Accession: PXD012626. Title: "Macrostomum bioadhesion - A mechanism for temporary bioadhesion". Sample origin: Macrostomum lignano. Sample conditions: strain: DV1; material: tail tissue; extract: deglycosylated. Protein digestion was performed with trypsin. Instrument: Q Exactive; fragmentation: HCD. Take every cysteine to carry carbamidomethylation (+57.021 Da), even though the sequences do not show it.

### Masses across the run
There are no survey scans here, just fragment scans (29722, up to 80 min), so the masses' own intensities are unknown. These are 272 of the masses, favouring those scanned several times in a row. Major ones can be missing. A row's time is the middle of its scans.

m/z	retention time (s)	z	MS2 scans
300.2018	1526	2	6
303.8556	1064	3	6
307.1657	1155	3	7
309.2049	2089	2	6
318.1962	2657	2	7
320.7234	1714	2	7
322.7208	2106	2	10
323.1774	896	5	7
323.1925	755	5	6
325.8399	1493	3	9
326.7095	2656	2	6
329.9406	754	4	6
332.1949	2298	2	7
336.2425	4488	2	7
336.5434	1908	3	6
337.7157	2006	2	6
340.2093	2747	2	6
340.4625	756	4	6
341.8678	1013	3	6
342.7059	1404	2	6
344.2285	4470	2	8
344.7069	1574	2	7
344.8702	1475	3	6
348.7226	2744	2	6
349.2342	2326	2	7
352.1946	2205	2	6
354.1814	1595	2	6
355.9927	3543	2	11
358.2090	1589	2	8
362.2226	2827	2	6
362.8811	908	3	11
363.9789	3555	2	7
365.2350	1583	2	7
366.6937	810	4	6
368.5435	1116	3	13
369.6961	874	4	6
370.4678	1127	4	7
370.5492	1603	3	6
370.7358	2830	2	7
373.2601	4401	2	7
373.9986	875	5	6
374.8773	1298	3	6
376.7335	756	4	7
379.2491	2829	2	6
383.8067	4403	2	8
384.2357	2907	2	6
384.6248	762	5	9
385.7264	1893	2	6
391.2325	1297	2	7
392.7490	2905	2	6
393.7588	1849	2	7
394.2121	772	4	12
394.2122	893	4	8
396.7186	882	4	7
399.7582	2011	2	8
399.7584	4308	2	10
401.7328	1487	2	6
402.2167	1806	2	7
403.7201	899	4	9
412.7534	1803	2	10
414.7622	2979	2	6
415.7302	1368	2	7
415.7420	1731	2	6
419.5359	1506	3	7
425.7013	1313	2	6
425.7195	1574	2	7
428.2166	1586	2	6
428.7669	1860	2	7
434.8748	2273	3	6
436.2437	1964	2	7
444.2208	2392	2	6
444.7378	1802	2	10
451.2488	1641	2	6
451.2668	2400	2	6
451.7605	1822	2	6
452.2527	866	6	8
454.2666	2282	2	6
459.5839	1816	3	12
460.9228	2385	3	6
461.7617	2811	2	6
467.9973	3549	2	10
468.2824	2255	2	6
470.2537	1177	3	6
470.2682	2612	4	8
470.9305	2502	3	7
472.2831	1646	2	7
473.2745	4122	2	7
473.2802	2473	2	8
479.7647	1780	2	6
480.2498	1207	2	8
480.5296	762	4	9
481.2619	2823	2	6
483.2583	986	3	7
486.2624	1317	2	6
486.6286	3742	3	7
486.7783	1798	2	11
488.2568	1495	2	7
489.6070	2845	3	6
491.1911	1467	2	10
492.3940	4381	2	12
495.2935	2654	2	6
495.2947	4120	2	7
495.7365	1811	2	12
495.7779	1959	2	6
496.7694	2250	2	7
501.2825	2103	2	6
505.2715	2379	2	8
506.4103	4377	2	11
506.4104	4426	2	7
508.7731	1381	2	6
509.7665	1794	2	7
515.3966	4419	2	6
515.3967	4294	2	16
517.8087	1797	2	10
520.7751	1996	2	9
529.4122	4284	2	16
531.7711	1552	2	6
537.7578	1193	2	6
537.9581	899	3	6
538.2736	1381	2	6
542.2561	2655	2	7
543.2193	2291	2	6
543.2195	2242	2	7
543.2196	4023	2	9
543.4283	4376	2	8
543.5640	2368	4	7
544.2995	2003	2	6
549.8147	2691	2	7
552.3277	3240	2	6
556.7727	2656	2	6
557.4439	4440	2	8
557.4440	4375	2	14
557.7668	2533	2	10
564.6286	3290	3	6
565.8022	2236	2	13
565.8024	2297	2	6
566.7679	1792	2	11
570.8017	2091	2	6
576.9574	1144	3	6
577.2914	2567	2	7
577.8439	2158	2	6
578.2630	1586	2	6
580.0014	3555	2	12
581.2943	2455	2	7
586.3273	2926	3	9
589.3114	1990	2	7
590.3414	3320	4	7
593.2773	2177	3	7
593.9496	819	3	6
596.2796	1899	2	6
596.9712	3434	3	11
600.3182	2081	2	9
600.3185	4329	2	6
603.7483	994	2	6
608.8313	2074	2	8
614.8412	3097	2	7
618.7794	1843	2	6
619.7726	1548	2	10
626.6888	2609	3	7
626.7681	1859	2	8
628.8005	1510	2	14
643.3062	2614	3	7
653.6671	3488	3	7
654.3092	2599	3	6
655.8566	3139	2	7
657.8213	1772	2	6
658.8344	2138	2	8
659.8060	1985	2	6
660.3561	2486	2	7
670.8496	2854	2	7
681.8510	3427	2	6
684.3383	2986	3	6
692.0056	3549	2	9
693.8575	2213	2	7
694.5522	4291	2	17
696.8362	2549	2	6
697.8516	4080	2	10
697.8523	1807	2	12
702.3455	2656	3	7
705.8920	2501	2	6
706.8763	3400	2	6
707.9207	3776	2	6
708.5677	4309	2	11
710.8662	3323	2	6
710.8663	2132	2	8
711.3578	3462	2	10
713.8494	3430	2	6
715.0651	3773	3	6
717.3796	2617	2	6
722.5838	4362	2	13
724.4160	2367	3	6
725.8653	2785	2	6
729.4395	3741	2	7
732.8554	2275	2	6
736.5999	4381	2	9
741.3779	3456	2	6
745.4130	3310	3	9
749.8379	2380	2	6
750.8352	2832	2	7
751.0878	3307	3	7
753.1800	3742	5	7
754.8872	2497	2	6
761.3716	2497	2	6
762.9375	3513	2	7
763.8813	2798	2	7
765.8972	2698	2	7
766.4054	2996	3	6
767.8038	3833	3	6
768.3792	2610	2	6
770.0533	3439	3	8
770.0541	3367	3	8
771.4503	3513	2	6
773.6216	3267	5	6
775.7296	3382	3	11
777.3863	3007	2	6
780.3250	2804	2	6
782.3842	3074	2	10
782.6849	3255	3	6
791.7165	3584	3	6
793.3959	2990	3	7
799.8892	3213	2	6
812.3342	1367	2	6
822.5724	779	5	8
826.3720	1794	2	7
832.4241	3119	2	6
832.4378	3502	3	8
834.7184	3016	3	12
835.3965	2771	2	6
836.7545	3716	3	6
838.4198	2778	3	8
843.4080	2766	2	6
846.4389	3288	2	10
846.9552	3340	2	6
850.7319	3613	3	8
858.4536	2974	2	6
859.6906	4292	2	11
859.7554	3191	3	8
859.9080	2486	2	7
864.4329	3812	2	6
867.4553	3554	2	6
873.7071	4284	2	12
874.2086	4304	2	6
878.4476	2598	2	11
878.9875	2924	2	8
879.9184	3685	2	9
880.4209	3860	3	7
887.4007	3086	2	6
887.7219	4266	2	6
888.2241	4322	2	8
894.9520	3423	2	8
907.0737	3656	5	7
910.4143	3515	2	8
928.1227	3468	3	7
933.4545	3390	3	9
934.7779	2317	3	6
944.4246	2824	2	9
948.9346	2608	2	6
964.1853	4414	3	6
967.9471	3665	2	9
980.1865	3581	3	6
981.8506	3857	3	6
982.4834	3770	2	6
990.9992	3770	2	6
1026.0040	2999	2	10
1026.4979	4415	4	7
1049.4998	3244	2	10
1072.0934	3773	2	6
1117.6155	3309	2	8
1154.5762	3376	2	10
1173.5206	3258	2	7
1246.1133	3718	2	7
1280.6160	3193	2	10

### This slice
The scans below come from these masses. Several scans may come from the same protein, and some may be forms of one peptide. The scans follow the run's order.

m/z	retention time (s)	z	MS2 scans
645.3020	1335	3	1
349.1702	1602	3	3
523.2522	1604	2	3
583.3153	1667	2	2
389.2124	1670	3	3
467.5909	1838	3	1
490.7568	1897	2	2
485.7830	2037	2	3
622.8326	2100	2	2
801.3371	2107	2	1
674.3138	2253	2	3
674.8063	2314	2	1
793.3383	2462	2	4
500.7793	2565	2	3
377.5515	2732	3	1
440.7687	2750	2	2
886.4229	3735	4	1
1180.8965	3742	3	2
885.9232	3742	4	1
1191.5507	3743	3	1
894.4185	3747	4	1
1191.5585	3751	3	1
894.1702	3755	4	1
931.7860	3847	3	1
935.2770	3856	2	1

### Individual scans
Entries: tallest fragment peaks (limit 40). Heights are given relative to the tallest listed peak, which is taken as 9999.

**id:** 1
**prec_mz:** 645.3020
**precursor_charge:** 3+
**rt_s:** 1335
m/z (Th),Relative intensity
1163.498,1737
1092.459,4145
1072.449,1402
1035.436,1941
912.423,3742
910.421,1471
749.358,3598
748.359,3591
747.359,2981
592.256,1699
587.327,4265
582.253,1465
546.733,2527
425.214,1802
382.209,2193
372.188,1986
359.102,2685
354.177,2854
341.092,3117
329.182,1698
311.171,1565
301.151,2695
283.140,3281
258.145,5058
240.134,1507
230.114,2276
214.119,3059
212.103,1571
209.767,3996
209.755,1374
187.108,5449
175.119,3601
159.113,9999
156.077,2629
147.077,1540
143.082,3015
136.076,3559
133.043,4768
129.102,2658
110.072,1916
Top candidate: SVAAAASAAAAGGGGGGGTGGHGGAH
Confidence: highly likely, 90%
Source protein: U6 snRNA-associated Sm-like protein LSm2 (BOX15_Mlig022163g1, A0A267E9I4)
Matched peaks:
m/z 156.077: y1
m/z 592.256: y7
m/z 1035.436: y14
m/z 1092.459: y15
m/z 546.733: y15++
m/z 1163.498: y16
m/z 582.253: y16++
m/z 187.108: b2
m/z 258.145: b3
m/z 329.182: b4
m/z 240.134: b3-H2O
m/z 311.171: b4-H2O
m/z 382.209: b5-H2O
m/z 159.113: a2
m/z 212.103: internal-AAS-H2O
m/z 214.119: internal-AAA
m/z 230.114: internal-AAS
m/z 301.151: internal-AAAS
m/z 110.072: immonium H

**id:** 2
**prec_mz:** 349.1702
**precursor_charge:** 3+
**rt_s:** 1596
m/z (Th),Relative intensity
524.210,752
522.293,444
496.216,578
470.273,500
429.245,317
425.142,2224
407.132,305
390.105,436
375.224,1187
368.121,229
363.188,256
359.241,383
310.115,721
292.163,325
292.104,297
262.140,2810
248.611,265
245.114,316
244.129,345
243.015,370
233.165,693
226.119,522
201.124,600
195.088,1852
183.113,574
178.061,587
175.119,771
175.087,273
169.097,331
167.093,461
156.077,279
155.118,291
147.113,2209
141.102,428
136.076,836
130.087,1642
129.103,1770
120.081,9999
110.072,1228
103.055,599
Top candidate: GHDDVFIDK
Confidence: almost certain, 99%
Source protein: EF-hand domain-containing protein (A0A1I8HID1)
Matched peaks:
m/z 147.113: y1
m/z 262.140: y2
m/z 375.224: y3
m/z 522.293: y4
m/z 195.088: b2
m/z 310.115: b3
m/z 425.142: b4
m/z 524.210: b5
m/z 129.103: y1-H2O
m/z 130.087: y1-NH3
m/z 244.129: y2-H2O
m/z 245.114: y2-NH3
m/z 292.104: b3-H2O
m/z 407.132: b4-H2O
m/z 167.093: a2
m/z 496.216: a5
m/z 368.121: internal-HDD
m/z 110.072: immonium H
m/z 120.081: immonium F

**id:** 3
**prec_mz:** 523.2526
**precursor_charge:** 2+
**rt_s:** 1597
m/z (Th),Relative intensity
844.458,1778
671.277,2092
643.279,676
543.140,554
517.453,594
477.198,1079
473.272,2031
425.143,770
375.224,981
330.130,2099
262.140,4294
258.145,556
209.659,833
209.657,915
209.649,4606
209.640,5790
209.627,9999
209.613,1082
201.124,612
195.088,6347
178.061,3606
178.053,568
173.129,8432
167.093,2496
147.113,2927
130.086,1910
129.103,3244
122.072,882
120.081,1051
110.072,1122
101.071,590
Same neutral mass as scan 2, at another charge and at about the same time. The peaks in common include scan 2's b2, b4, y1, y2 and y3.
Top candidate: GHDDVFIDK
Confidence: almost certain, 99%
Source protein: EF-hand domain-containing protein (A0A1I8HID1)
Matched peaks:
m/z 147.113: y1
m/z 262.140: y2
m/z 375.224: y3
m/z 195.088: b2
m/z 425.143: b4
m/z 671.277: b6
m/z 129.103: y1-H2O
m/z 130.086: y1-NH3
m/z 167.093: a2
m/z 643.279: a6
m/z 330.130: internal-DDV
m/z 477.198: internal-DDVF
m/z 110.072: immonium H
m/z 120.081: immonium F

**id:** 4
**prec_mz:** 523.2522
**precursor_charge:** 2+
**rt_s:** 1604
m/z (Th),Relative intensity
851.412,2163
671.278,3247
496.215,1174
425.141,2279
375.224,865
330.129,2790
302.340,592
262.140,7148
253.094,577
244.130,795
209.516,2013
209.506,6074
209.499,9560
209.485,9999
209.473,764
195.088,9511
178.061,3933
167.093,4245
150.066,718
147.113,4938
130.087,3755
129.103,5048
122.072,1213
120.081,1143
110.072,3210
The same precursor as scan 3 and at about the same time. Recurring here: scan 3's b2, b4, b6, y1, y2 and y3.
Top candidate: GHDDVFIDK
Confidence: almost certain, 99%
Source protein: EF-hand domain-containing protein (A0A1I8HID1)
Matched peaks:
m/z 147.113: y1
m/z 262.140: y2
m/z 375.224: y3
m/z 851.412: y7
m/z 195.088: b2
m/z 425.141: b4
m/z 671.278: b6
m/z 129.103: y1-H2O
m/z 130.087: y1-NH3
m/z 244.130: y2-H2O
m/z 167.093: a2
m/z 253.094: internal-HD
m/z 330.129: internal-DDV
m/z 110.072: immonium H
m/z 120.081: immonium F

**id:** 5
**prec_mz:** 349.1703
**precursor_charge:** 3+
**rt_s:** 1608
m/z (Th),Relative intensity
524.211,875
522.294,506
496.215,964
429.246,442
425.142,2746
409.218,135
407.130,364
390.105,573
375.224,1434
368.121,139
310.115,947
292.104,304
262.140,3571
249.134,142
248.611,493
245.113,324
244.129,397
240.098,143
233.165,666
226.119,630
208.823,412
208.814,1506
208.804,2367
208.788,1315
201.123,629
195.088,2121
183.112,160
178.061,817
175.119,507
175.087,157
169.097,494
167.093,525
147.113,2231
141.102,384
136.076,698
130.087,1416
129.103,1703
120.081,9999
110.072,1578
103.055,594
Same precursor as scan 2 and at about the same time. Recurring here: that scan's b2, b3, b4, b5, y1, y2, y3 and y4.
Top candidate: GHDDVFIDK
Confidence: almost certain, 99%
Source protein: EF-hand domain-containing protein (A0A1I8HID1)
Matched peaks:
m/z 147.113: y1
m/z 262.140: y2
m/z 375.224: y3
m/z 522.294: y4
m/z 195.088: b2
m/z 310.115: b3
m/z 425.142: b4
m/z 524.211: b5
m/z 129.103: y1-H2O
m/z 130.087: y1-NH3
m/z 244.129: y2-H2O
m/z 245.113: y2-NH3
m/z 292.104: b3-H2O
m/z 407.130: b4-H2O
m/z 167.093: a2
m/z 496.215: a5
m/z 368.121: internal-HDD
m/z 110.072: immonium H
m/z 120.081: immonium F

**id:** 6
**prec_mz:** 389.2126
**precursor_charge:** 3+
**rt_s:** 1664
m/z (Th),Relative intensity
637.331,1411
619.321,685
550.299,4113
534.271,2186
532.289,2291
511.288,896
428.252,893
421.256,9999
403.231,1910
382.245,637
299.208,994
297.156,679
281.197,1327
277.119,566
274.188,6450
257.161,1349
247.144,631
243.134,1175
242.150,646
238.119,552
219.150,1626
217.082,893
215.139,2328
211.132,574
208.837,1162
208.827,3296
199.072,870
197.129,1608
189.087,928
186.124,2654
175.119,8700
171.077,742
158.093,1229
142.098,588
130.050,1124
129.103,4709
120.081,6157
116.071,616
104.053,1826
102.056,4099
Top candidate: GKIETSEFVR
Confidence: almost certain, 99%
Source protein: EF-hand domain-containing protein (A0A1I8HID1)
Matched peaks:
m/z 175.119: y1
m/z 274.188: y2
m/z 421.256: y3
m/z 211.132: y3++
m/z 550.299: y4
m/z 637.331: y5
m/z 186.124: b2
m/z 299.208: b3
m/z 428.252: b4
m/z 158.093: y1-NH3
m/z 257.161: y2-NH3
m/z 532.289: y4-H2O
m/z 619.321: y5-H2O
m/z 281.197: b3-H2O
m/z 511.288: b5-H2O
m/z 171.077: internal-TS-H2O
m/z 189.087: internal-TS
m/z 199.072: internal-SE-H2O
m/z 215.139: internal-IE-CO
m/z 217.082: internal-SE
m/z 219.150: internal-FV-CO
m/z 243.134: internal-IE
m/z 247.144: internal-FV
m/z 277.119: internal-EF
m/z 102.056: immonium E
m/z 120.081: immonium F

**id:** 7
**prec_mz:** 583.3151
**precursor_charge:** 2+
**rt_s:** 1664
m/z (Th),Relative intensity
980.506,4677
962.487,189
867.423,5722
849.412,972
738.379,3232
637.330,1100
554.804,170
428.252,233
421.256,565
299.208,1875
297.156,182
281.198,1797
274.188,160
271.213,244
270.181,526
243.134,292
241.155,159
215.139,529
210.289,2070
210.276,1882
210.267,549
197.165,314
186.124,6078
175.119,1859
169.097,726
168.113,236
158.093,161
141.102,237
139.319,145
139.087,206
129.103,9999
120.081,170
The same neutral mass as scan 6, in a different charge state and at about the same time. Recurring here: that scan's b2, b3, b4, y1, y2, y3 and y5.
Top candidate: GKIETSEFVR
Confidence: almost certain, 99%
Source protein: EF-hand domain-containing protein (A0A1I8HID1)
Matched peaks:
m/z 175.119: y1
m/z 274.188: y2
m/z 421.256: y3
m/z 637.330: y5
m/z 738.379: y6
m/z 867.423: y7
m/z 980.506: y8
m/z 554.804: y9++
m/z 186.124: b2
m/z 299.208: b3
m/z 428.252: b4
m/z 158.093: y1-NH3
m/z 849.412: y7-H2O
m/z 962.487: y8-H2O
m/z 168.113: b2-H2O
m/z 169.097: b2-NH3
m/z 281.198: b3-H2O
m/z 271.213: a3
m/z 215.139: internal-IE-CO
m/z 243.134: internal-IE
m/z 120.081: immonium F

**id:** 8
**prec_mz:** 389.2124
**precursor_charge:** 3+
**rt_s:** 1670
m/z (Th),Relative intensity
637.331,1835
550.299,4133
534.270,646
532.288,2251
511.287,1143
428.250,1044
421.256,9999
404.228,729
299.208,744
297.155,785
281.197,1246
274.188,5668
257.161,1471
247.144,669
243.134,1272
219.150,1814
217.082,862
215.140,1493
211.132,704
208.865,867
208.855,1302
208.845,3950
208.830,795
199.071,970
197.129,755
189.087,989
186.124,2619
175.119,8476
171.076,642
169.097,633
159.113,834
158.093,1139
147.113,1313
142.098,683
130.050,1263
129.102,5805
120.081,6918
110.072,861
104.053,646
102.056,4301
Same neutral mass as scan 7, in a different charge state and at about the same time. The peaks in common include scan 7's b2, b3, b4, y1, y2, y3 and y5.
Top candidate: GKIETSEFVR
Confidence: almost certain, 99%
Source protein: EF-hand domain-containing protein (A0A1I8HID1)
Matched peaks:
m/z 175.119: y1
m/z 274.188: y2
m/z 421.256: y3
m/z 211.132: y3++
m/z 550.299: y4
m/z 637.331: y5
m/z 186.124: b2
m/z 299.208: b3
m/z 428.250: b4
m/z 158.093: y1-NH3
m/z 257.161: y2-NH3
m/z 404.228: y3-NH3
m/z 532.288: y4-H2O
m/z 169.097: b2-NH3
m/z 281.197: b3-H2O
m/z 511.287: b5-H2O
m/z 171.076: internal-TS-H2O
m/z 189.087: internal-TS
m/z 199.071: internal-SE-H2O
m/z 215.140: internal-IE-CO
m/z 217.082: internal-SE
m/z 219.150: internal-FV-CO
m/z 243.134: internal-IE
m/z 247.144: internal-FV
m/z 102.056: immonium E
m/z 120.081: immonium F

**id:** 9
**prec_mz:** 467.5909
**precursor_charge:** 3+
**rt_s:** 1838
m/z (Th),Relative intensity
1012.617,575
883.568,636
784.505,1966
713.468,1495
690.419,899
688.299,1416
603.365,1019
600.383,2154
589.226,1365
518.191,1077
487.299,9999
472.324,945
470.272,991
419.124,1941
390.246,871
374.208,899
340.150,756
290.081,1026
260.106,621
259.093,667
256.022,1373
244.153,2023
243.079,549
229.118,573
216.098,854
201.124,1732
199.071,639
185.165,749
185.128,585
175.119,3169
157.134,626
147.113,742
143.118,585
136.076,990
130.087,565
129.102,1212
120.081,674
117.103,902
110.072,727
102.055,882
Top candidate: VCEEVAIIPSKR
Confidence: almost certain, 99%
Source protein: Uncharacterized protein (BOX15_Mlig012633g1, A0A267DWG8)
Matched peaks:
m/z 175.119: y1
m/z 390.246: y3
m/z 487.299: y4
m/z 244.153: y4++
m/z 600.383: y5
m/z 713.468: y6
m/z 784.505: y7
m/z 883.568: y8
m/z 1012.617: y9
m/z 260.106: b2
m/z 518.191: b4
m/z 688.299: b6
m/z 470.272: y4-NH3
m/z 157.134: internal-AI-CO
m/z 185.128: internal-AI
m/z 201.124: internal-EV-CO
m/z 229.118: internal-EV
m/z 259.093: internal-EE
m/z 290.081: internal-CE
m/z 419.124: internal-CEE
m/z 102.055: immonium E

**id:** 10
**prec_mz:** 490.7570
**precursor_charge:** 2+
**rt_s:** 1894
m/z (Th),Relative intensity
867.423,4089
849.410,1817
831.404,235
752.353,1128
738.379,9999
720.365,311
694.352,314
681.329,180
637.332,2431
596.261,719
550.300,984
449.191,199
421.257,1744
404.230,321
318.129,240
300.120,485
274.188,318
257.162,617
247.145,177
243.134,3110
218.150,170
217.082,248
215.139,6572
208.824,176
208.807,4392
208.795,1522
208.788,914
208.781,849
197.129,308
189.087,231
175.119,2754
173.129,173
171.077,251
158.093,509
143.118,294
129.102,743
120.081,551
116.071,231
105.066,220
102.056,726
Against scan 8, the neutral mass is about 185.12 Da lighter. The peaks in common include that scan's y1, y2, y3, y4 and y5. Moved by the same mass: scan 8's b4 to 243.134 (b2 here).
Top candidate: IETSEFVR
Confidence: almost certain, 99%
Source protein: EF-hand domain-containing protein (A0A1I8HID1)
Matched peaks:
m/z 175.119: y1
m/z 274.188: y2
m/z 421.257: y3
m/z 550.300: y4
m/z 637.332: y5
m/z 738.379: y6
m/z 867.423: y7
m/z 243.134: b2
m/z 158.093: y1-NH3
m/z 257.162: y2-NH3
m/z 404.230: y3-NH3
m/z 720.365: y6-H2O
m/z 849.410: y7-H2O
m/z 215.139: a2
m/z 171.077: internal-TS-H2O
m/z 189.087: internal-TS
m/z 217.082: internal-SE
m/z 247.145: internal-FV
m/z 300.120: internal-ETS-H2O
m/z 318.129: internal-ETS
m/z 102.056: immonium E
m/z 120.081: immonium F

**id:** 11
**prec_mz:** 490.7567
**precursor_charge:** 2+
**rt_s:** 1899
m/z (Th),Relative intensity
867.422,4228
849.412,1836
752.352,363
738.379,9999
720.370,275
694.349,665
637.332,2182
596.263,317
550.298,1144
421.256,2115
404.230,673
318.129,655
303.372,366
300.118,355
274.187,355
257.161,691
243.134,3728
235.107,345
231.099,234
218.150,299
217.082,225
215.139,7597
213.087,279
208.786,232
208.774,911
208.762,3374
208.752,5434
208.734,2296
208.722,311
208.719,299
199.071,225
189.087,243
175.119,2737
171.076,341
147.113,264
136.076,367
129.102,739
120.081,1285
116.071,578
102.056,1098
Same precursor as scan 10 and at about the same time. The peaks in common include scan 10's b2, y1, y2, y3, y4, y5, y6 and y7.
Top candidate: IETSEFVR
Confidence: almost certain, 99%
Source protein: EF-hand domain-containing protein (A0A1I8HID1)
Matched peaks:
m/z 175.119: y1
m/z 274.187: y2
m/z 421.256: y3
m/z 550.298: y4
m/z 637.332: y5
m/z 738.379: y6
m/z 867.422: y7
m/z 243.134: b2
m/z 257.161: y2-NH3
m/z 404.230: y3-NH3
m/z 720.370: y6-H2O
m/z 849.412: y7-H2O
m/z 215.139: a2
m/z 171.076: internal-TS-H2O
m/z 189.087: internal-TS
m/z 199.071: internal-SE-H2O
m/z 213.087: internal-ET-H2O
m/z 217.082: internal-SE
m/z 231.099: internal-ET
m/z 300.118: internal-ETS-H2O
m/z 318.129: internal-ETS
m/z 102.056: immonium E
m/z 120.081: immonium F

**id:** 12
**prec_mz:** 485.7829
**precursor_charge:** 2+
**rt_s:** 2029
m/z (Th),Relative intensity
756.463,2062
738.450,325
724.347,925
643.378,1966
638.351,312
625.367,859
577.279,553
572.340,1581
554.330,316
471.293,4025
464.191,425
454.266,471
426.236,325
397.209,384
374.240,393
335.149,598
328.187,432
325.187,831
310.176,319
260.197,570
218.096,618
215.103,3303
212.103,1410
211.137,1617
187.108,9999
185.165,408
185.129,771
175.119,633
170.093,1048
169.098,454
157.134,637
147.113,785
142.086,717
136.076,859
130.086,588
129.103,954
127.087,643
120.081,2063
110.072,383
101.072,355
Top candidate: DVLATPNLK
Confidence: almost certain, 99%
Source protein: EF-hand domain-containing protein (A0A1I8HID1)
Matched peaks:
m/z 147.113: y1
m/z 260.197: y2
m/z 374.240: y3
m/z 471.293: y4
m/z 572.340: y5
m/z 643.378: y6
m/z 756.463: y7
m/z 215.103: b2
m/z 328.187: b3
m/z 129.103: y1-H2O
m/z 130.086: y1-NH3
m/z 454.266: y4-NH3
m/z 554.330: y5-H2O
m/z 625.367: y6-H2O
m/z 738.450: y7-H2O
m/z 310.176: b3-H2O
m/z 187.108: a2
m/z 157.134: internal-LA-CO
m/z 185.129: internal-LA
m/z 212.103: internal-PN
m/z 325.187: internal-PNL
m/z 426.236: internal-TPNL

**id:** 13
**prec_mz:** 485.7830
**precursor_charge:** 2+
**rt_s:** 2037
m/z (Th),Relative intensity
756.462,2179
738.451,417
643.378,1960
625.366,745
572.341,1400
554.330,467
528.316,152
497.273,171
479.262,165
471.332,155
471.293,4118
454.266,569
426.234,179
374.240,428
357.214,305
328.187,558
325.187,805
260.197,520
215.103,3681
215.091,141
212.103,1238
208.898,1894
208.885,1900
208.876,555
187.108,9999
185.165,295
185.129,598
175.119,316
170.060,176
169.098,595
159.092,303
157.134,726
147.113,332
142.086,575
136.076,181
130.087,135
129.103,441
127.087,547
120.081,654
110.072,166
Same precursor as scan 12 and at about the same time. The peaks in common include that scan's b3, y1, y2, y3, y4, y5, y6 and y7.
Top candidate: DVLATPNLK
Confidence: almost certain, 99%
Source protein: EF-hand domain-containing protein (A0A1I8HID1)
Matched peaks:
m/z 147.113: y1
m/z 260.197: y2
m/z 374.240: y3
m/z 471.293: y4
m/z 572.341: y5
m/z 643.378: y6
m/z 756.462: y7
m/z 215.103: b2
m/z 328.187: b3
m/z 129.103: y1-H2O
m/z 130.087: y1-NH3
m/z 357.214: y3-NH3
m/z 454.266: y4-NH3
m/z 554.330: y5-H2O
m/z 625.366: y6-H2O
m/z 738.451: y7-H2O
m/z 187.108: a2
m/z 157.134: internal-LA-CO
m/z 185.129: internal-LA
m/z 212.103: internal-PN
m/z 325.187: internal-PNL
m/z 426.234: internal-TPNL

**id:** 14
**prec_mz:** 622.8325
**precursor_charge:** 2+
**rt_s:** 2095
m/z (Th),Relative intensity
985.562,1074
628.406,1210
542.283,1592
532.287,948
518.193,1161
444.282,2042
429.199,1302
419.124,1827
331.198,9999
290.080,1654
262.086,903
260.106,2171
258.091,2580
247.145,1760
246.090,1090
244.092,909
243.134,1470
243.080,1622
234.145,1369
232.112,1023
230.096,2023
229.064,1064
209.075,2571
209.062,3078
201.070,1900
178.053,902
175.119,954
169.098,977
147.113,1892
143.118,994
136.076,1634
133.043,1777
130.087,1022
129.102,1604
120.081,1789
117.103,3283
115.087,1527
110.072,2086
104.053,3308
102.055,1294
Relative to scan 9, the neutral mass is about 156.10 Da lighter. The peaks in common include scan 9's b2 and b4. Shifted by that mass: scan 9's y3 to 234.145 (y2 here), y4 to 331.198 (y3 here), y5 to 444.282 (y4 here), y7 to 628.406 (y6 here).
Top candidate: VCEEVAIIPSK
Confidence: almost certain, 99%
Source protein: Uncharacterized protein (BOX15_Mlig012633g1, A0A267DWG8)
Matched peaks:
m/z 147.113: y1
m/z 234.145: y2
m/z 331.198: y3
m/z 444.282: y4
m/z 628.406: y6
m/z 985.562: y9
m/z 260.106: b2
m/z 518.193: b4
m/z 129.102: y1-H2O
m/z 130.087: y1-NH3
m/z 232.112: a2
m/z 419.124: internal-CEE
m/z 429.199: internal-EEVA
m/z 102.055: immonium E
m/z 133.043: immonium C(cam)

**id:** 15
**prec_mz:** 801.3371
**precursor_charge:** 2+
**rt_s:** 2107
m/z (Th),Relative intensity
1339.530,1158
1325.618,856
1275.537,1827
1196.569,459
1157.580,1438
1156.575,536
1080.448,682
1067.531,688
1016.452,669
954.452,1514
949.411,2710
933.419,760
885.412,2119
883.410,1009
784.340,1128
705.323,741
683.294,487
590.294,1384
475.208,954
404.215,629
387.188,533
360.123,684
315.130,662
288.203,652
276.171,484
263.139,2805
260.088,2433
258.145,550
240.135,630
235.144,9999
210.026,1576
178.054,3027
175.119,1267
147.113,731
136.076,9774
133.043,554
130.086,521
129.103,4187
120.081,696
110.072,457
Top candidate: YVSGDMPM(+15.99)DWQEK
Confidence: highly likely, 95%
Source protein: EF-hand domain-containing protein (A0A1I8HID1)
Matched peaks:
m/z 147.113: y1
m/z 404.215: y3
m/z 590.294: y4
m/z 705.323: y5
m/z 949.411: y7
m/z 475.208: y7++
m/z 1080.448: y8
m/z 1339.530: y11
m/z 263.139: b2
m/z 129.103: y1-H2O
m/z 130.086: y1-NH3
m/z 258.145: y2-H2O
m/z 387.188: y3-NH3
m/z 885.412: y7-CH4SO
m/z 1016.452: y8-CH4SO
m/z 1275.537: y11-CH4SO
m/z 235.144: a2
m/z 260.088: internal-SGD
m/z 360.123: internal-PM(+15.99)D
m/z 136.076: immonium Y

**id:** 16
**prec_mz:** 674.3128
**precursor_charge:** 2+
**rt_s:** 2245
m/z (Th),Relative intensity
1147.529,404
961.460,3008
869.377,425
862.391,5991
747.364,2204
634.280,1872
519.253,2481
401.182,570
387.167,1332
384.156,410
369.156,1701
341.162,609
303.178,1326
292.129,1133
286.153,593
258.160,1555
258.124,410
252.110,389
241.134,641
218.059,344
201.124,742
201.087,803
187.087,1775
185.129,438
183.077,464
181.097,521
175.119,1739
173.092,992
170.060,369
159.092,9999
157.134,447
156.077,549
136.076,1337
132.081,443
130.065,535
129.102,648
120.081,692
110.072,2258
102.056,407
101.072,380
Top candidate: EAWVDIDSEQR
Confidence: almost certain, 99%
Source protein: EF-hand domain-containing protein (A0A1I8HID1)
Matched peaks:
m/z 175.119: y1
m/z 303.178: y2
m/z 519.253: y4
m/z 634.280: y5
m/z 747.364: y6
m/z 862.391: y7
m/z 961.460: y8
m/z 1147.529: y9
m/z 201.087: b2
m/z 387.167: b3
m/z 286.153: y2-NH3
m/z 183.077: b2-H2O
m/z 369.156: b3-H2O
m/z 102.056: a1
m/z 173.092: a2
m/z 258.124: internal-AW
m/z 401.182: internal-WVD
m/z 101.072: immonium Q
m/z 159.092: immonium W

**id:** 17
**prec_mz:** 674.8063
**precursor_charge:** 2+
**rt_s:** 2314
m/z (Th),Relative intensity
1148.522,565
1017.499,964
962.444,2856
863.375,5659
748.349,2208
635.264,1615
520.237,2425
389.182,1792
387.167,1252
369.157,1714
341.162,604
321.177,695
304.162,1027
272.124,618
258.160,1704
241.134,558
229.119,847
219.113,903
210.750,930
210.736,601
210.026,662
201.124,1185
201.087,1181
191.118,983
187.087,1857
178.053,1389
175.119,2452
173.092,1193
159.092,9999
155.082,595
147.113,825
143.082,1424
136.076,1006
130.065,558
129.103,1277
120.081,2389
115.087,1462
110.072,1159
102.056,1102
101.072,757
Against scan 16, the neutral mass is about 0.99 Da heavier. The peaks in common include scan 16's b2, b3 and y1. Shifted by that mass: that scan's y2 to 304.162, y4 to 520.237, y5 to 635.264, y6 to 748.349, y7 to 863.375.
Top candidate: EAWVDIDSEQ(+0.98)R
Confidence: almost certain, 99%
Source protein: EF-hand domain-containing protein (A0A1I8HID1)
Matched peaks:
m/z 175.119: y1
m/z 304.162: y2
m/z 520.237: y4
m/z 635.264: y5
m/z 748.349: y6
m/z 863.375: y7
m/z 962.444: y8
m/z 1148.522: y9
m/z 201.087: b2
m/z 387.167: b3
m/z 369.157: b3-H2O
m/z 102.056: a1
m/z 173.092: a2
m/z 201.124: internal-DI-CO
m/z 229.119: internal-DI
m/z 159.092: immonium W

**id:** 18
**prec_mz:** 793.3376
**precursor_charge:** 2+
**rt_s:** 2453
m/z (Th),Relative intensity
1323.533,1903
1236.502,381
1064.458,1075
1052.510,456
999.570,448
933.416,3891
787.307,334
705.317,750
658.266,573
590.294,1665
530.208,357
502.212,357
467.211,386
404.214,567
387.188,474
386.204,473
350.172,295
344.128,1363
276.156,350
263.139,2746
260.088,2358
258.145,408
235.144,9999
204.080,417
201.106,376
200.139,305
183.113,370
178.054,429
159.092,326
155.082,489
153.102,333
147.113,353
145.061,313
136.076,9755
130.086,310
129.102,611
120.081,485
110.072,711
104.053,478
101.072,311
Against scan 15, this peptide measures about 16.00 Da lighter. The peaks in common include scan 15's b2, y1, y3, y4 and y5. Shifted by that mass, divided by the ion's charge: scan 15's y7 to 933.416, y7++ to 467.211, y8 to 1064.458, y11 to 1323.533.
Top candidate: YVSGDMPMDWQEK
Confidence: almost certain, 99%
Source protein: EF-hand domain-containing protein (A0A1I8HID1)
Matched peaks:
m/z 147.113: y1
m/z 276.156: y2
m/z 404.214: y3
m/z 590.294: y4
m/z 705.317: y5
m/z 933.416: y7
m/z 467.211: y7++
m/z 1064.458: y8
m/z 1236.502: y10
m/z 1323.533: y11
m/z 263.139: b2
m/z 350.172: b3
m/z 129.102: y1-H2O
m/z 130.086: y1-NH3
m/z 258.145: y2-H2O
m/z 386.204: y3-H2O
m/z 387.188: y3-NH3
m/z 235.144: a2
m/z 145.061: internal-SG
m/z 260.088: internal-SGD
m/z 344.128: internal-DMP
m/z 530.208: internal-PMDW
m/z 658.266: internal-PMDWQ
m/z 787.307: internal-PMDWQE
m/z 101.072: immonium Q
m/z 104.053: immonium M
m/z 136.076: immonium Y
m/z 159.092: immonium W

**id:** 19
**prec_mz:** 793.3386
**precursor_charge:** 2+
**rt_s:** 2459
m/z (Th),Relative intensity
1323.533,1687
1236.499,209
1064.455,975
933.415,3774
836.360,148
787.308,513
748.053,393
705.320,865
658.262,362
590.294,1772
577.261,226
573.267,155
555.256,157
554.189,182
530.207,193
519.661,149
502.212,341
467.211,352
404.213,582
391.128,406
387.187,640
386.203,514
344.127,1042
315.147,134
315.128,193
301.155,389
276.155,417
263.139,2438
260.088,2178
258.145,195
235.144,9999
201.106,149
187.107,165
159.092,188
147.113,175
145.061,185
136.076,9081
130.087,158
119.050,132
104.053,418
Same precursor as scan 18 and at about the same time. The peaks in common include that scan's y3, y4, y5, y7, y7++, y8, y10 and y11.
Top candidate: YVSGDMPMDWQEK
Confidence: almost certain, 99%
Source protein: EF-hand domain-containing protein (A0A1I8HID1)
Matched peaks:
m/z 147.113: y1
m/z 276.155: y2
m/z 404.213: y3
m/z 590.294: y4
m/z 705.320: y5
m/z 836.360: y6
m/z 933.415: y7
m/z 467.211: y7++
m/z 1064.455: y8
m/z 1236.499: y10
m/z 1323.533: y11
m/z 263.139: b2
m/z 130.087: y1-NH3
m/z 258.145: y2-H2O
m/z 386.203: y3-H2O
m/z 387.187: y3-NH3
m/z 573.267: y4-NH3
m/z 235.144: a2
m/z 145.061: internal-SG
m/z 187.107: internal-VS
m/z 260.088: internal-SGD
m/z 315.147: internal-WQ
m/z 344.127: internal-DMP
m/z 391.128: internal-SGDM
m/z 530.207: internal-PMDW
m/z 658.262: internal-PMDWQ
m/z 787.308: internal-PMDWQE
m/z 104.053: immonium M
m/z 136.076: immonium Y
m/z 159.092: immonium W

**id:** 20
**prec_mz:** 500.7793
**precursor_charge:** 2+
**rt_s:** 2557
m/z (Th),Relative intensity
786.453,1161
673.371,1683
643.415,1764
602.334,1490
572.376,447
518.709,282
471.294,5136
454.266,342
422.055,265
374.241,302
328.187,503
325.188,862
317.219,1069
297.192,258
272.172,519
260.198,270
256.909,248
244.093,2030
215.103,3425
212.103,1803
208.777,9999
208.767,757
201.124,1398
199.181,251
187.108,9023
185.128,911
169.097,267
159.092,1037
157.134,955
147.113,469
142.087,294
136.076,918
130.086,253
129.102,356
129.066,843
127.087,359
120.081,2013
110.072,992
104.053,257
Top candidate: DVLAMPNLK
Confidence: almost certain, 99%
Source protein: a variant or close relative of EF-hand domain-containing protein (A0A1I8HID1)
Matched peaks:
m/z 147.113: y1
m/z 260.198: y2
m/z 374.241: y3
m/z 471.294: y4
m/z 602.334: y5
m/z 673.371: y6
m/z 786.453: y7
m/z 215.103: b2
m/z 328.187: b3
m/z 129.102: y1-H2O
m/z 130.086: y1-NH3
m/z 454.266: y4-NH3
m/z 187.108: a2
m/z 157.134: internal-LA-CO
m/z 185.128: internal-LA
m/z 212.103: internal-PN
m/z 325.188: internal-PNL
m/z 104.053: immonium M

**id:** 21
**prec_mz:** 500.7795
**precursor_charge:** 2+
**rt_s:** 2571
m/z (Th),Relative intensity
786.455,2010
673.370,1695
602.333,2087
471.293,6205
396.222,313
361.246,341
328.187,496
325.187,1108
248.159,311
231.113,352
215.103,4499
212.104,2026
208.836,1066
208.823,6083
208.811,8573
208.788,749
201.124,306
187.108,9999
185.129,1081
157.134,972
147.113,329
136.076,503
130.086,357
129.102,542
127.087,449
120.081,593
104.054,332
Same precursor as scan 20 and at about the same time. Recurring here: scan 20's b2, b3, y1, y4, y5, y6 and y7.
Top candidate: DVLAMPNLK
Confidence: almost certain, 99%
Source protein: a variant or close relative of EF-hand domain-containing protein (A0A1I8HID1)
Matched peaks:
m/z 147.113: y1
m/z 471.293: y4
m/z 602.333: y5
m/z 673.370: y6
m/z 786.455: y7
m/z 215.103: b2
m/z 328.187: b3
m/z 129.102: y1-H2O
m/z 130.086: y1-NH3
m/z 187.108: a2
m/z 157.134: internal-LA-CO
m/z 185.129: internal-LA
m/z 212.104: internal-PN
m/z 325.187: internal-PNL
m/z 104.054: immonium M

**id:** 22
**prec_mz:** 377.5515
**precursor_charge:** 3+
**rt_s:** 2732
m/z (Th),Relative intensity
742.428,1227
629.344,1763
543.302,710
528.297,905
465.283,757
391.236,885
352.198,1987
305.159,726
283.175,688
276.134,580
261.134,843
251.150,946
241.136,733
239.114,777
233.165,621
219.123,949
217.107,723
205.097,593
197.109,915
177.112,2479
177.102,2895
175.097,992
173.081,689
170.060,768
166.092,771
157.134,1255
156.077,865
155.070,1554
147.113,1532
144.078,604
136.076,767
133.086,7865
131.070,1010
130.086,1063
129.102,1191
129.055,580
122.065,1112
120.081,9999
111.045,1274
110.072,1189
Top candidate: IAGFLTHLMK
Confidence: almost certain, 99%
Source protein: a variant or close relative of Uncharacterized protein (BOX15_Mlig012633g1, A0A267DWG8)
Matched peaks:
m/z 147.113: y1
m/z 391.236: y3
m/z 528.297: y4
m/z 629.344: y5
m/z 742.428: y6
m/z 129.102: y1-H2O
m/z 130.086: y1-NH3
m/z 157.134: a2
m/z 276.134: internal-AGF
m/z 352.198: internal-LTH
m/z 465.283: internal-LTHL
m/z 110.072: immonium H
m/z 120.081: immonium F

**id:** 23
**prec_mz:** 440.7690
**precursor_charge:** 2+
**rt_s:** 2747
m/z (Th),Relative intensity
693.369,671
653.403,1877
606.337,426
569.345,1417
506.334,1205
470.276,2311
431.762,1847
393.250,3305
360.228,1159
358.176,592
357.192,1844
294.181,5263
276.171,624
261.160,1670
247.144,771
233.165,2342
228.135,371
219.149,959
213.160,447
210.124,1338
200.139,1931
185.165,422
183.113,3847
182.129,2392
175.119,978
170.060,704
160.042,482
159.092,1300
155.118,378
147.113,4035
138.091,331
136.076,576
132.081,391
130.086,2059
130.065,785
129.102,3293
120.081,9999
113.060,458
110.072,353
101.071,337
Top candidate: QVFIVFK
Confidence: almost certain, 99%
Source protein: EF-hand domain-containing protein (A0A1I8HID1)
Matched peaks:
m/z 147.113: y1
m/z 294.181: y2
m/z 393.250: y3
m/z 506.334: y4
m/z 653.403: y5
m/z 228.135: b2
m/z 129.102: y1-H2O
m/z 130.086: y1-NH3
m/z 276.171: y2-H2O
m/z 210.124: b2-H2O
m/z 357.192: b3-H2O
m/z 358.176: b3-NH3
m/z 470.276: b4-H2O
m/z 569.345: b5-H2O
m/z 101.071: a1
m/z 200.139: a2
m/z 431.762: prec-H2O++
m/z 185.165: internal-IV-CO
m/z 213.160: internal-IV
m/z 219.149: internal-VF-CO
m/z 233.165: internal-FI-CO
m/z 247.144: internal-VF
m/z 261.160: internal-FI
m/z 360.228: internal-VFI
m/z 120.081: immonium F

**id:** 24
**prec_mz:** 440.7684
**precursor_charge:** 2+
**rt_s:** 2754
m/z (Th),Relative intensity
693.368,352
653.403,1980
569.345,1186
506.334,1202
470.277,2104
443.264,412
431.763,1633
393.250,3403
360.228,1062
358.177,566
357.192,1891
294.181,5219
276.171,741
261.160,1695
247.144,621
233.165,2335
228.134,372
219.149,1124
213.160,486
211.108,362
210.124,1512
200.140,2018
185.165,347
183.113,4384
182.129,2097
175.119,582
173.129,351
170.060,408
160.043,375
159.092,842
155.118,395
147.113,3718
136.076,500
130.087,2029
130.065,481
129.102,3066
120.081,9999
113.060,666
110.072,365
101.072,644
The same precursor as scan 23 and at about the same time. Shared peaks include scan 23's b2, y1, y2, y3, y4 and y5.
Top candidate: QVFIVFK
Confidence: almost certain, 99%
Source protein: EF-hand domain-containing protein (A0A1I8HID1)
Matched peaks:
m/z 147.113: y1
m/z 294.181: y2
m/z 393.250: y3
m/z 506.334: y4
m/z 653.403: y5
m/z 228.134: b2
m/z 129.102: y1-H2O
m/z 130.087: y1-NH3
m/z 276.171: y2-H2O
m/z 210.124: b2-H2O
m/z 211.108: b2-NH3
m/z 357.192: b3-H2O
m/z 358.177: b3-NH3
m/z 470.277: b4-H2O
m/z 569.345: b5-H2O
m/z 101.072: a1
m/z 200.140: a2
m/z 431.763: prec-H2O++
m/z 185.165: internal-IV-CO
m/z 213.160: internal-IV
m/z 219.149: internal-VF-CO
m/z 233.165: internal-FI-CO
m/z 247.144: internal-VF
m/z 261.160: internal-FI
m/z 360.228: internal-VFI
m/z 120.081: immonium F

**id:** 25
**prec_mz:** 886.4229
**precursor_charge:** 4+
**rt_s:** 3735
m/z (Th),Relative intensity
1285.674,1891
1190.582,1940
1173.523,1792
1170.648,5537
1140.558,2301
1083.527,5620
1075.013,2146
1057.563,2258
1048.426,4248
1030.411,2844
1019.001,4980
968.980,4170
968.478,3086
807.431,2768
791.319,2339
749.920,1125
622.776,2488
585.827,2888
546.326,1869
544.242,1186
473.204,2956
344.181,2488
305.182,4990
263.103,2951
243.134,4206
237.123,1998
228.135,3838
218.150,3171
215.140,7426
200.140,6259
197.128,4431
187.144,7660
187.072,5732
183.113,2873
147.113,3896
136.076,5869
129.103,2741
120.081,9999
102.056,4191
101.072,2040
Top candidate: QVFDADDAGEITLETYCDVLDIRPEELQSAK as its M+2 isotope
Confidence: highly likely, 90%
Source protein: a variant or close relative of EF-hand domain-containing protein (A0A1I8HID1)
Matched peaks:
m/z 147.113: y1
m/z 218.150: y2
m/z 305.182: y3
m/z 546.326: y5
m/z 1057.563: y9
m/z 1170.648: y10
m/z 585.827: y10++
m/z 1285.674: y11
m/z 968.478: y16++
m/z 1019.001: y17++
m/z 1083.527: y18++
m/z 1190.582: y20++
m/z 228.135: b2
m/z 791.319: b7
m/z 1048.426: b10
m/z 129.103: y1-H2O
m/z 1075.013: y18-NH3++
m/z 473.204: b4-NH3
m/z 544.242: b5-NH3
m/z 1030.411: b10-H2O
m/z 101.072: a1
m/z 200.140: a2
m/z 187.072: internal-DA
m/z 187.144: internal-IT-CO
m/z 197.128: internal-IT-H2O
m/z 215.140: internal-IT
m/z 243.134: internal-EI
m/z 263.103: internal-FD
m/z 344.181: internal-EIT
m/z 102.056: immonium E
m/z 120.081: immonium F
m/z 136.076: immonium Y
m/z 968.980: y16++ isotope

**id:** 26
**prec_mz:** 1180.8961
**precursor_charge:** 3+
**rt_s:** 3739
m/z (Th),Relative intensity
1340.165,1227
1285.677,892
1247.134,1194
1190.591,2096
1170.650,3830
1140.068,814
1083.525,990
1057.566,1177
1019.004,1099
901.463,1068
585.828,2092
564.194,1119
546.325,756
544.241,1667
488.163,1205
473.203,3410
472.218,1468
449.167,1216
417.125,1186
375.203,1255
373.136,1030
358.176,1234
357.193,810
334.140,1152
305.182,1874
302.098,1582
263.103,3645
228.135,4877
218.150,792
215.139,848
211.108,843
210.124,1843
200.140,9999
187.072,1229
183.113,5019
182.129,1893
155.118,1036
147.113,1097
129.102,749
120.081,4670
Top candidate: QVFDADDAGEITLETYCDVLDIRPEELQSAK
Confidence: almost certain, 99%
Source protein: a variant or close relative of EF-hand domain-containing protein (A0A1I8HID1)
Matched peaks:
m/z 147.113: y1
m/z 218.150: y2
m/z 305.182: y3
m/z 546.325: y5
m/z 901.463: y8
m/z 1057.566: y9
m/z 1170.650: y10
m/z 585.828: y10++
m/z 1285.677: y11
m/z 1019.004: y17++
m/z 1083.525: y18++
m/z 1140.068: y19++
m/z 1190.591: y20++
m/z 1247.134: y21++
m/z 1340.165: y23++
m/z 228.135: b2
m/z 375.203: b3
m/z 129.102: y1-H2O
m/z 210.124: b2-H2O
m/z 211.108: b2-NH3
m/z 357.193: b3-H2O
m/z 358.176: b3-NH3
m/z 472.218: b4-H2O
m/z 473.203: b4-NH3
m/z 544.241: b5-NH3
m/z 200.140: a2
m/z 187.072: internal-DA
m/z 215.139: internal-IT
m/z 263.103: internal-FD
m/z 302.098: internal-DAD
m/z 334.140: internal-FDA
m/z 373.136: internal-ADDA
m/z 417.125: internal-DADD
m/z 449.167: internal-FDAD
m/z 120.081: immonium F

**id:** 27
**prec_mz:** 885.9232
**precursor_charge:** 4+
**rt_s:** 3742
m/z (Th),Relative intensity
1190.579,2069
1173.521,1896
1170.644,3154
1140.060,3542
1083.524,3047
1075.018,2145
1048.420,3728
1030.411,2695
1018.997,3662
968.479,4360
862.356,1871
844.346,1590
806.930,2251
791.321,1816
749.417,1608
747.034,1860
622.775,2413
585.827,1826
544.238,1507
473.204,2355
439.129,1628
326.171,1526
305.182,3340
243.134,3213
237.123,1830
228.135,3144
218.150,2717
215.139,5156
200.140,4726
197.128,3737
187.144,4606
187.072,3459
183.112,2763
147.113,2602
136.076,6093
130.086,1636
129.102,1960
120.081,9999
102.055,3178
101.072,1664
The same neutral mass as scan 26, in a different charge state and at about the same time. Shared peaks include scan 26's y2, y3, y10, y10++, y17++, y18++, y19++ and y20++.
Top candidate: QVFDADDAGEITLETYCDVLDIRPEELQSAK
Confidence: almost certain, 99%
Source protein: a variant or close relative of EF-hand domain-containing protein (A0A1I8HID1)
Matched peaks:
m/z 147.113: y1
m/z 218.150: y2
m/z 305.182: y3
m/z 1170.644: y10
m/z 585.827: y10++
m/z 749.417: y13++
m/z 806.930: y14++
m/z 968.479: y16++
m/z 1018.997: y17++
m/z 1083.524: y18++
m/z 1140.060: y19++
m/z 1190.579: y20++
m/z 228.135: b2
m/z 791.321: b7
m/z 862.356: b8
m/z 1048.420: b10
m/z 129.102: y1-H2O
m/z 130.086: y1-NH3
m/z 1075.018: y18-NH3++
m/z 473.204: b4-NH3
m/z 544.238: b5-NH3
m/z 844.346: b8-H2O
m/z 1030.411: b10-H2O
m/z 101.072: a1
m/z 200.140: a2
m/z 187.072: internal-DA
m/z 187.144: internal-IT-CO
m/z 197.128: internal-IT-H2O
m/z 215.139: internal-IT
m/z 243.134: internal-EI
m/z 439.129: internal-YCD
m/z 102.055: immonium E
m/z 120.081: immonium F
m/z 136.076: immonium Y

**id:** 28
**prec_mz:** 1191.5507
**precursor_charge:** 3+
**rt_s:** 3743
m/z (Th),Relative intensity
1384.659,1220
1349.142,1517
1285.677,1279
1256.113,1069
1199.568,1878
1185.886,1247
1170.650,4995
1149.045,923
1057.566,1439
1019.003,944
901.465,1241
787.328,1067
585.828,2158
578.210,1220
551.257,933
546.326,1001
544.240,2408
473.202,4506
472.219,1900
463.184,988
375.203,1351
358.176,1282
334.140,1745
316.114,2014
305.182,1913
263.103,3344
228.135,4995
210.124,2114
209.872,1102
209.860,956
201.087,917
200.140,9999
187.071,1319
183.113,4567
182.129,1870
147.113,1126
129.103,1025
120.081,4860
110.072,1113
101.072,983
Top candidate: QVFDAEDAGEITMETYCDVLDIRPEELQSAK
Confidence: almost certain, 99%
Source protein: EF-hand domain-containing protein (A0A1I8HID1)
Matched peaks:
m/z 147.113: y1
m/z 305.182: y3
m/z 546.326: y5
m/z 901.465: y8
m/z 1057.566: y9
m/z 1170.650: y10
m/z 585.828: y10++
m/z 1285.677: y11
m/z 1019.003: y17++
m/z 1149.045: y19++
m/z 1199.568: y20++
m/z 1256.113: y21++
m/z 1349.142: y23++
m/z 1384.659: y24++
m/z 228.135: b2
m/z 375.203: b3
m/z 129.103: y1-H2O
m/z 210.124: b2-H2O
m/z 358.176: b3-NH3
m/z 472.219: b4-H2O
m/z 473.202: b4-NH3
m/z 544.240: b5-NH3
m/z 787.328: b7-H2O
m/z 101.072: a1
m/z 200.140: a2
m/z 1185.886: prec-NH3+++
m/z 187.071: internal-DA
m/z 201.087: internal-AE
m/z 263.103: internal-FD
m/z 316.114: internal-DAE
m/z 334.140: internal-FDA
m/z 463.184: internal-FDAE
m/z 120.081: immonium F

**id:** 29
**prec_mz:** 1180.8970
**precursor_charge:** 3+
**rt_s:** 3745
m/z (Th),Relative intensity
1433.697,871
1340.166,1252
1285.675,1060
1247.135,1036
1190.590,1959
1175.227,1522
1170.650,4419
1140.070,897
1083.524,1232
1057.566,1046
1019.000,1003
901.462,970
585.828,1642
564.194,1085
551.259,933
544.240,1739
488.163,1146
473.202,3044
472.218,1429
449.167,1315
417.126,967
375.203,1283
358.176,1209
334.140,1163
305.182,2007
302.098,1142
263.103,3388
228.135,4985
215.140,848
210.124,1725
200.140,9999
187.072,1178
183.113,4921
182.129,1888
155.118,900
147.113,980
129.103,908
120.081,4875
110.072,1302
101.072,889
Same precursor as scan 26 and at about the same time. Shared peaks include that scan's y10++, y11, y17++, y18++, y19++, y20++, y21++ and y23++.
Top candidate: QVFDADDAGEITLETYCDVLDIRPEELQSAK
Confidence: highly likely, 90%
Source protein: a variant or close relative of EF-hand domain-containing protein (A0A1I8HID1)
Matched peaks:
m/z 147.113: y1
m/z 305.182: y3
m/z 901.462: y8
m/z 1057.566: y9
m/z 1170.650: y10
m/z 585.828: y10++
m/z 1285.675: y11
m/z 1019.000: y17++
m/z 1083.524: y18++
m/z 1140.070: y19++
m/z 1190.590: y20++
m/z 1247.135: y21++
m/z 1340.166: y23++
m/z 228.135: b2
m/z 375.203: b3
m/z 129.103: y1-H2O
m/z 210.124: b2-H2O
m/z 358.176: b3-NH3
m/z 472.218: b4-H2O
m/z 473.202: b4-NH3
m/z 544.240: b5-NH3
m/z 101.072: a1
m/z 200.140: a2
m/z 1175.227: prec-NH3+++
m/z 187.072: internal-DA
m/z 215.140: internal-IT
m/z 263.103: internal-FD
m/z 302.098: internal-DAD
m/z 334.140: internal-FDA
m/z 417.126: internal-DADD
m/z 449.167: internal-FDAD
m/z 120.081: immonium F

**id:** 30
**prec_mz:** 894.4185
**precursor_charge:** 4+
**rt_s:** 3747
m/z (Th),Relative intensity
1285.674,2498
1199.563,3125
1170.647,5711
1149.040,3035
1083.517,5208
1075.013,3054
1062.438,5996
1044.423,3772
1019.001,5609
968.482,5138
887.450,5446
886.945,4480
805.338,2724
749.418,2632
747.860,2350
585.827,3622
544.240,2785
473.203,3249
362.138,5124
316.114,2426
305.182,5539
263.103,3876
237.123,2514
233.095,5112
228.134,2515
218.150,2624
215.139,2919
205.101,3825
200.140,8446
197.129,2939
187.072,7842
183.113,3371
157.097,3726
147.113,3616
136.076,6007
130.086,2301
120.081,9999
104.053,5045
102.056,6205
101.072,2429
Top candidate: QVFDAEDAGEITMETYCDVLDIRPEELQSAK as its M+2 isotope
Confidence: almost certain, 99%
Source protein: EF-hand domain-containing protein (A0A1I8HID1)
Matched peaks:
m/z 147.113: y1
m/z 218.150: y2
m/z 305.182: y3
m/z 1170.647: y10
m/z 585.827: y10++
m/z 1285.674: y11
m/z 749.418: y13++
m/z 886.945: y15++
m/z 968.482: y16++
m/z 1019.001: y17++
m/z 1083.517: y18++
m/z 1149.040: y19++
m/z 1199.563: y20++
m/z 228.134: b2
m/z 805.338: b7
m/z 1062.438: b10
m/z 130.086: y1-NH3
m/z 1075.013: y18-NH3++
m/z 473.203: b4-NH3
m/z 544.240: b5-NH3
m/z 1044.423: b10-H2O
m/z 101.072: a1
m/z 200.140: a2
m/z 187.072: internal-DA
m/z 197.129: internal-IT-H2O
m/z 205.101: internal-TM-CO
m/z 215.139: internal-IT
m/z 233.095: internal-TM
m/z 263.103: internal-FD
m/z 316.114: internal-DAE
m/z 362.138: internal-TME
m/z 102.056: immonium E
m/z 104.053: immonium M
m/z 120.081: immonium F
m/z 136.076: immonium Y
m/z 887.450: y15++ isotope

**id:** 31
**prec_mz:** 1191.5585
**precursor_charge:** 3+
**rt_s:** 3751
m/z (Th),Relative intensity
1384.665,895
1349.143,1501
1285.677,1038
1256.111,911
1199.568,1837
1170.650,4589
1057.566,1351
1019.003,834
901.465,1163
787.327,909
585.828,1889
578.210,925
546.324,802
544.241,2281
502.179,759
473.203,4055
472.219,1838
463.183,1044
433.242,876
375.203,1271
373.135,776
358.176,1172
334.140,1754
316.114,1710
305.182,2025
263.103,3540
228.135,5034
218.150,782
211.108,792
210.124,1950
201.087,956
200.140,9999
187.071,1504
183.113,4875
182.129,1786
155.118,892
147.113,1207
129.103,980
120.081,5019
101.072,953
The same precursor as scan 28 and at about the same time. Shared peaks include scan 28's y10, y10++, y11, y17++, y20++, y21++, y23++ and y24++.
Top candidate: QVFDAEDAGEITMETYCDVLDIRPEELQSAK
Confidence: almost certain, 99%
Source protein: EF-hand domain-containing protein (A0A1I8HID1)
Matched peaks:
m/z 147.113: y1
m/z 218.150: y2
m/z 305.182: y3
m/z 433.242: y4
m/z 546.324: y5
m/z 901.465: y8
m/z 1057.566: y9
m/z 1170.650: y10
m/z 585.828: y10++
m/z 1285.677: y11
m/z 1019.003: y17++
m/z 1199.568: y20++
m/z 1256.111: y21++
m/z 1349.143: y23++
m/z 1384.665: y24++
m/z 228.135: b2
m/z 375.203: b3
m/z 129.103: y1-H2O
m/z 210.124: b2-H2O
m/z 211.108: b2-NH3
m/z 358.176: b3-NH3
m/z 472.219: b4-H2O
m/z 473.203: b4-NH3
m/z 544.241: b5-NH3
m/z 787.327: b7-H2O
m/z 101.072: a1
m/z 200.140: a2
m/z 187.071: internal-DA
m/z 201.087: internal-AE
m/z 263.103: internal-FD
m/z 316.114: internal-DAE
m/z 334.140: internal-FDA
m/z 373.135: internal-EDAG
m/z 463.183: internal-FDAE
m/z 120.081: immonium F

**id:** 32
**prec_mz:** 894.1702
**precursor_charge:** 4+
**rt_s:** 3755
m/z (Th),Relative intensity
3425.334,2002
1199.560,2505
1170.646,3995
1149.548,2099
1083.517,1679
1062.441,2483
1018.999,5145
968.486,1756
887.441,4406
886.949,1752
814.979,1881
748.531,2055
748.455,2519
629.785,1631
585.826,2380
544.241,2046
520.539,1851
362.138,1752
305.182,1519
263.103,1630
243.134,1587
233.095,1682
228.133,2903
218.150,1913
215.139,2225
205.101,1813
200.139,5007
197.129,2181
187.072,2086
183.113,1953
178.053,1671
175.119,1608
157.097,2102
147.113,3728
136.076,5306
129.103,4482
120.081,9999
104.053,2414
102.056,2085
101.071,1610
Top candidate: QVFDAEDAGEITMETYCDVLDIRPEELQSAK as its M+1 isotope
Confidence: highly likely, 90%
Source protein: EF-hand domain-containing protein (A0A1I8HID1)
Matched peaks:
m/z 147.113: y1
m/z 218.150: y2
m/z 305.182: y3
m/z 1170.646: y10
m/z 585.826: y10++
m/z 886.949: y15++
m/z 968.486: y16++
m/z 1018.999: y17++
m/z 1083.517: y18++
m/z 1199.560: y20++
m/z 228.133: b2
m/z 1062.441: b10
m/z 129.103: y1-H2O
m/z 544.241: b5-NH3
m/z 101.071: a1
m/z 200.139: a2
m/z 187.072: internal-DA
m/z 197.129: internal-IT-H2O
m/z 205.101: internal-TM-CO
m/z 215.139: internal-IT
m/z 233.095: internal-TM
m/z 243.134: internal-EI
m/z 263.103: internal-FD
m/z 362.138: internal-TME
m/z 102.056: immonium E
m/z 104.053: immonium M
m/z 120.081: immonium F
m/z 136.076: immonium Y

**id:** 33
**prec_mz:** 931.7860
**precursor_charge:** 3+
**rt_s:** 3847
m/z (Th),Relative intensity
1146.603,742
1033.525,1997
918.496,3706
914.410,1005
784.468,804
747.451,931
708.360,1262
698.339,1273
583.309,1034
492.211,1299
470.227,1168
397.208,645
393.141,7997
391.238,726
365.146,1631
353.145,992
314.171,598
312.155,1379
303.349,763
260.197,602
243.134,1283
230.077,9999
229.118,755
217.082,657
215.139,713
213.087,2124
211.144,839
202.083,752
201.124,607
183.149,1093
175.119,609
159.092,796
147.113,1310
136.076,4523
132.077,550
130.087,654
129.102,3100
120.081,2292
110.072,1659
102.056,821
Top candidate: DNYVPDVSALDTDLEIDPITSEMLK
Confidence: highly likely, 90%
Source protein: Uncharacterized protein (BOX15_Mlig012633g1, A0A267DWG8)
Matched peaks:
m/z 147.113: y1
m/z 260.197: y2
m/z 391.238: y3
m/z 708.360: y6
m/z 918.496: y8
m/z 1033.525: y9
m/z 1146.603: y10
m/z 230.077: b2
m/z 393.141: b3
m/z 492.211: b4
m/z 129.102: y1-H2O
m/z 130.087: y1-NH3
m/z 202.083: a2
m/z 365.146: a3
m/z 183.149: internal-PI-CO
m/z 201.124: internal-LD-CO
m/z 211.144: internal-PI
m/z 213.087: internal-PD
m/z 215.139: internal-IT
m/z 217.082: internal-DT
m/z 229.118: internal-LD
m/z 243.134: internal-LE
m/z 312.155: internal-VPD
m/z 470.227: internal-PDVSA
m/z 583.309: internal-PDVSAL
m/z 102.056: immonium E
m/z 136.076: immonium Y

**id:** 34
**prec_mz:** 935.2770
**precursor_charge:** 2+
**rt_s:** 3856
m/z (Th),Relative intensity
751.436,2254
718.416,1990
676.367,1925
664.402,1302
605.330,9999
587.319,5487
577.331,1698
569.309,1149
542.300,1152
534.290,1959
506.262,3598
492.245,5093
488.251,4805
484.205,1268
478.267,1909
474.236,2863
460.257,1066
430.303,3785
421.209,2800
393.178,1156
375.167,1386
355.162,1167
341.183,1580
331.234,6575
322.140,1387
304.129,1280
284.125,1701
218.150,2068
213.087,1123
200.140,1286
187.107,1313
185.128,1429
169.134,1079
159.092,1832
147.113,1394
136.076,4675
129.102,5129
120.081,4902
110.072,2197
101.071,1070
Top candidate: unassigned

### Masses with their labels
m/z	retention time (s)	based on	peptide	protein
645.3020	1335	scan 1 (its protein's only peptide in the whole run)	SVAAAASAAAAGGGGGGGTGGHGGAH	U6 snRNA-associated Sm-like protein LSm2 (A0A267E9I4) (rests on one peptide)
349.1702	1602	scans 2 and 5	GHDDVFIDK	EF-hand domain-containing protein (A0A1I8HID1)
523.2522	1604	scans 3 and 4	GHDDVFIDK	EF-hand domain-containing protein (A0A1I8HID1)
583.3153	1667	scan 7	GKIETSEFVR	EF-hand domain-containing protein (A0A1I8HID1)
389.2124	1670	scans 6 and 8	GKIETSEFVR	EF-hand domain-containing protein (A0A1I8HID1)
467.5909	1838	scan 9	VCEEVAIIPSKR	Uncharacterized protein (A0A267DWG8)
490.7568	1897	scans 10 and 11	IETSEFVR	EF-hand domain-containing protein (A0A1I8HID1)
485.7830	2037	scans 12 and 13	DVLATPNLK	EF-hand domain-containing protein (A0A1I8HID1)
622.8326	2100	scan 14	VCEEVAIIPSK	Uncharacterized protein (A0A267DWG8)
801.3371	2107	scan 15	YVSGDMPM(+15.99)DWQEK	EF-hand domain-containing protein (A0A1I8HID1)
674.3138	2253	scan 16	EAWVDIDSEQR	EF-hand domain-containing protein (A0A1I8HID1)
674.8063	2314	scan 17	EAWVDIDSEQ(+0.98)R	EF-hand domain-containing protein (A0A1I8HID1)
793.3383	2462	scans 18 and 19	YVSGDMPMDWQEK	EF-hand domain-containing protein (A0A1I8HID1)
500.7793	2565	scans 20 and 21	DVLAMPNLK	a variant or close relative of EF-hand domain-containing protein (A0A1I8HID1)
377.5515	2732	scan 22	IAGFLTHLMK	a variant or close relative of Uncharacterized protein (A0A267DWG8)
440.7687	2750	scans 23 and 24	QVFIVFK	EF-hand domain-containing protein (A0A1I8HID1)
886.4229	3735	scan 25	QVFDADDAGEITLETYCDVLDIRPEELQSAK as its M+2 isotope	a variant or close relative of EF-hand domain-containing protein (A0A1I8HID1)
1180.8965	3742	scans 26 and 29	QVFDADDAGEITLETYCDVLDIRPEELQSAK	a variant or close relative of EF-hand domain-containing protein (A0A1I8HID1)
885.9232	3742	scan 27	QVFDADDAGEITLETYCDVLDIRPEELQSAK	a variant or close relative of EF-hand domain-containing protein (A0A1I8HID1)
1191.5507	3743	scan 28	QVFDAEDAGEITMETYCDVLDIRPEELQSAK	EF-hand domain-containing protein (A0A1I8HID1)
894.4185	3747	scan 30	QVFDAEDAGEITMETYCDVLDIRPEELQSAK as its M+2 isotope	EF-hand domain-containing protein (A0A1I8HID1)
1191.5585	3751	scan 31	QVFDAEDAGEITMETYCDVLDIRPEELQSAK	EF-hand domain-containing protein (A0A1I8HID1)
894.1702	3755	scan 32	QVFDAEDAGEITMETYCDVLDIRPEELQSAK as its M+1 isotope	EF-hand domain-containing protein (A0A1I8HID1)
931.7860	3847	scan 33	DNYVPDVSALDTDLEIDPITSEMLK	Uncharacterized protein (A0A267DWG8)
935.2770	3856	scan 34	unlabelled	-

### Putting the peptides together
- Scans 2, 3, 4, 5, 6, 7, 8, 10, 11, 12, 13, 15, 16, 17, 18, 19, 20, 21, 23, 24, 25, 26, 27, 28, 29, 30, 31 and 32: 10 peptides of EF-hand domain-containing protein (A0A1I8HID1) or of its close relatives.
- Scans 9, 14, 22 and 33: 4 peptides of Uncharacterized protein (BOX15_Mlig012633g1, A0A267DWG8) or of its close relatives.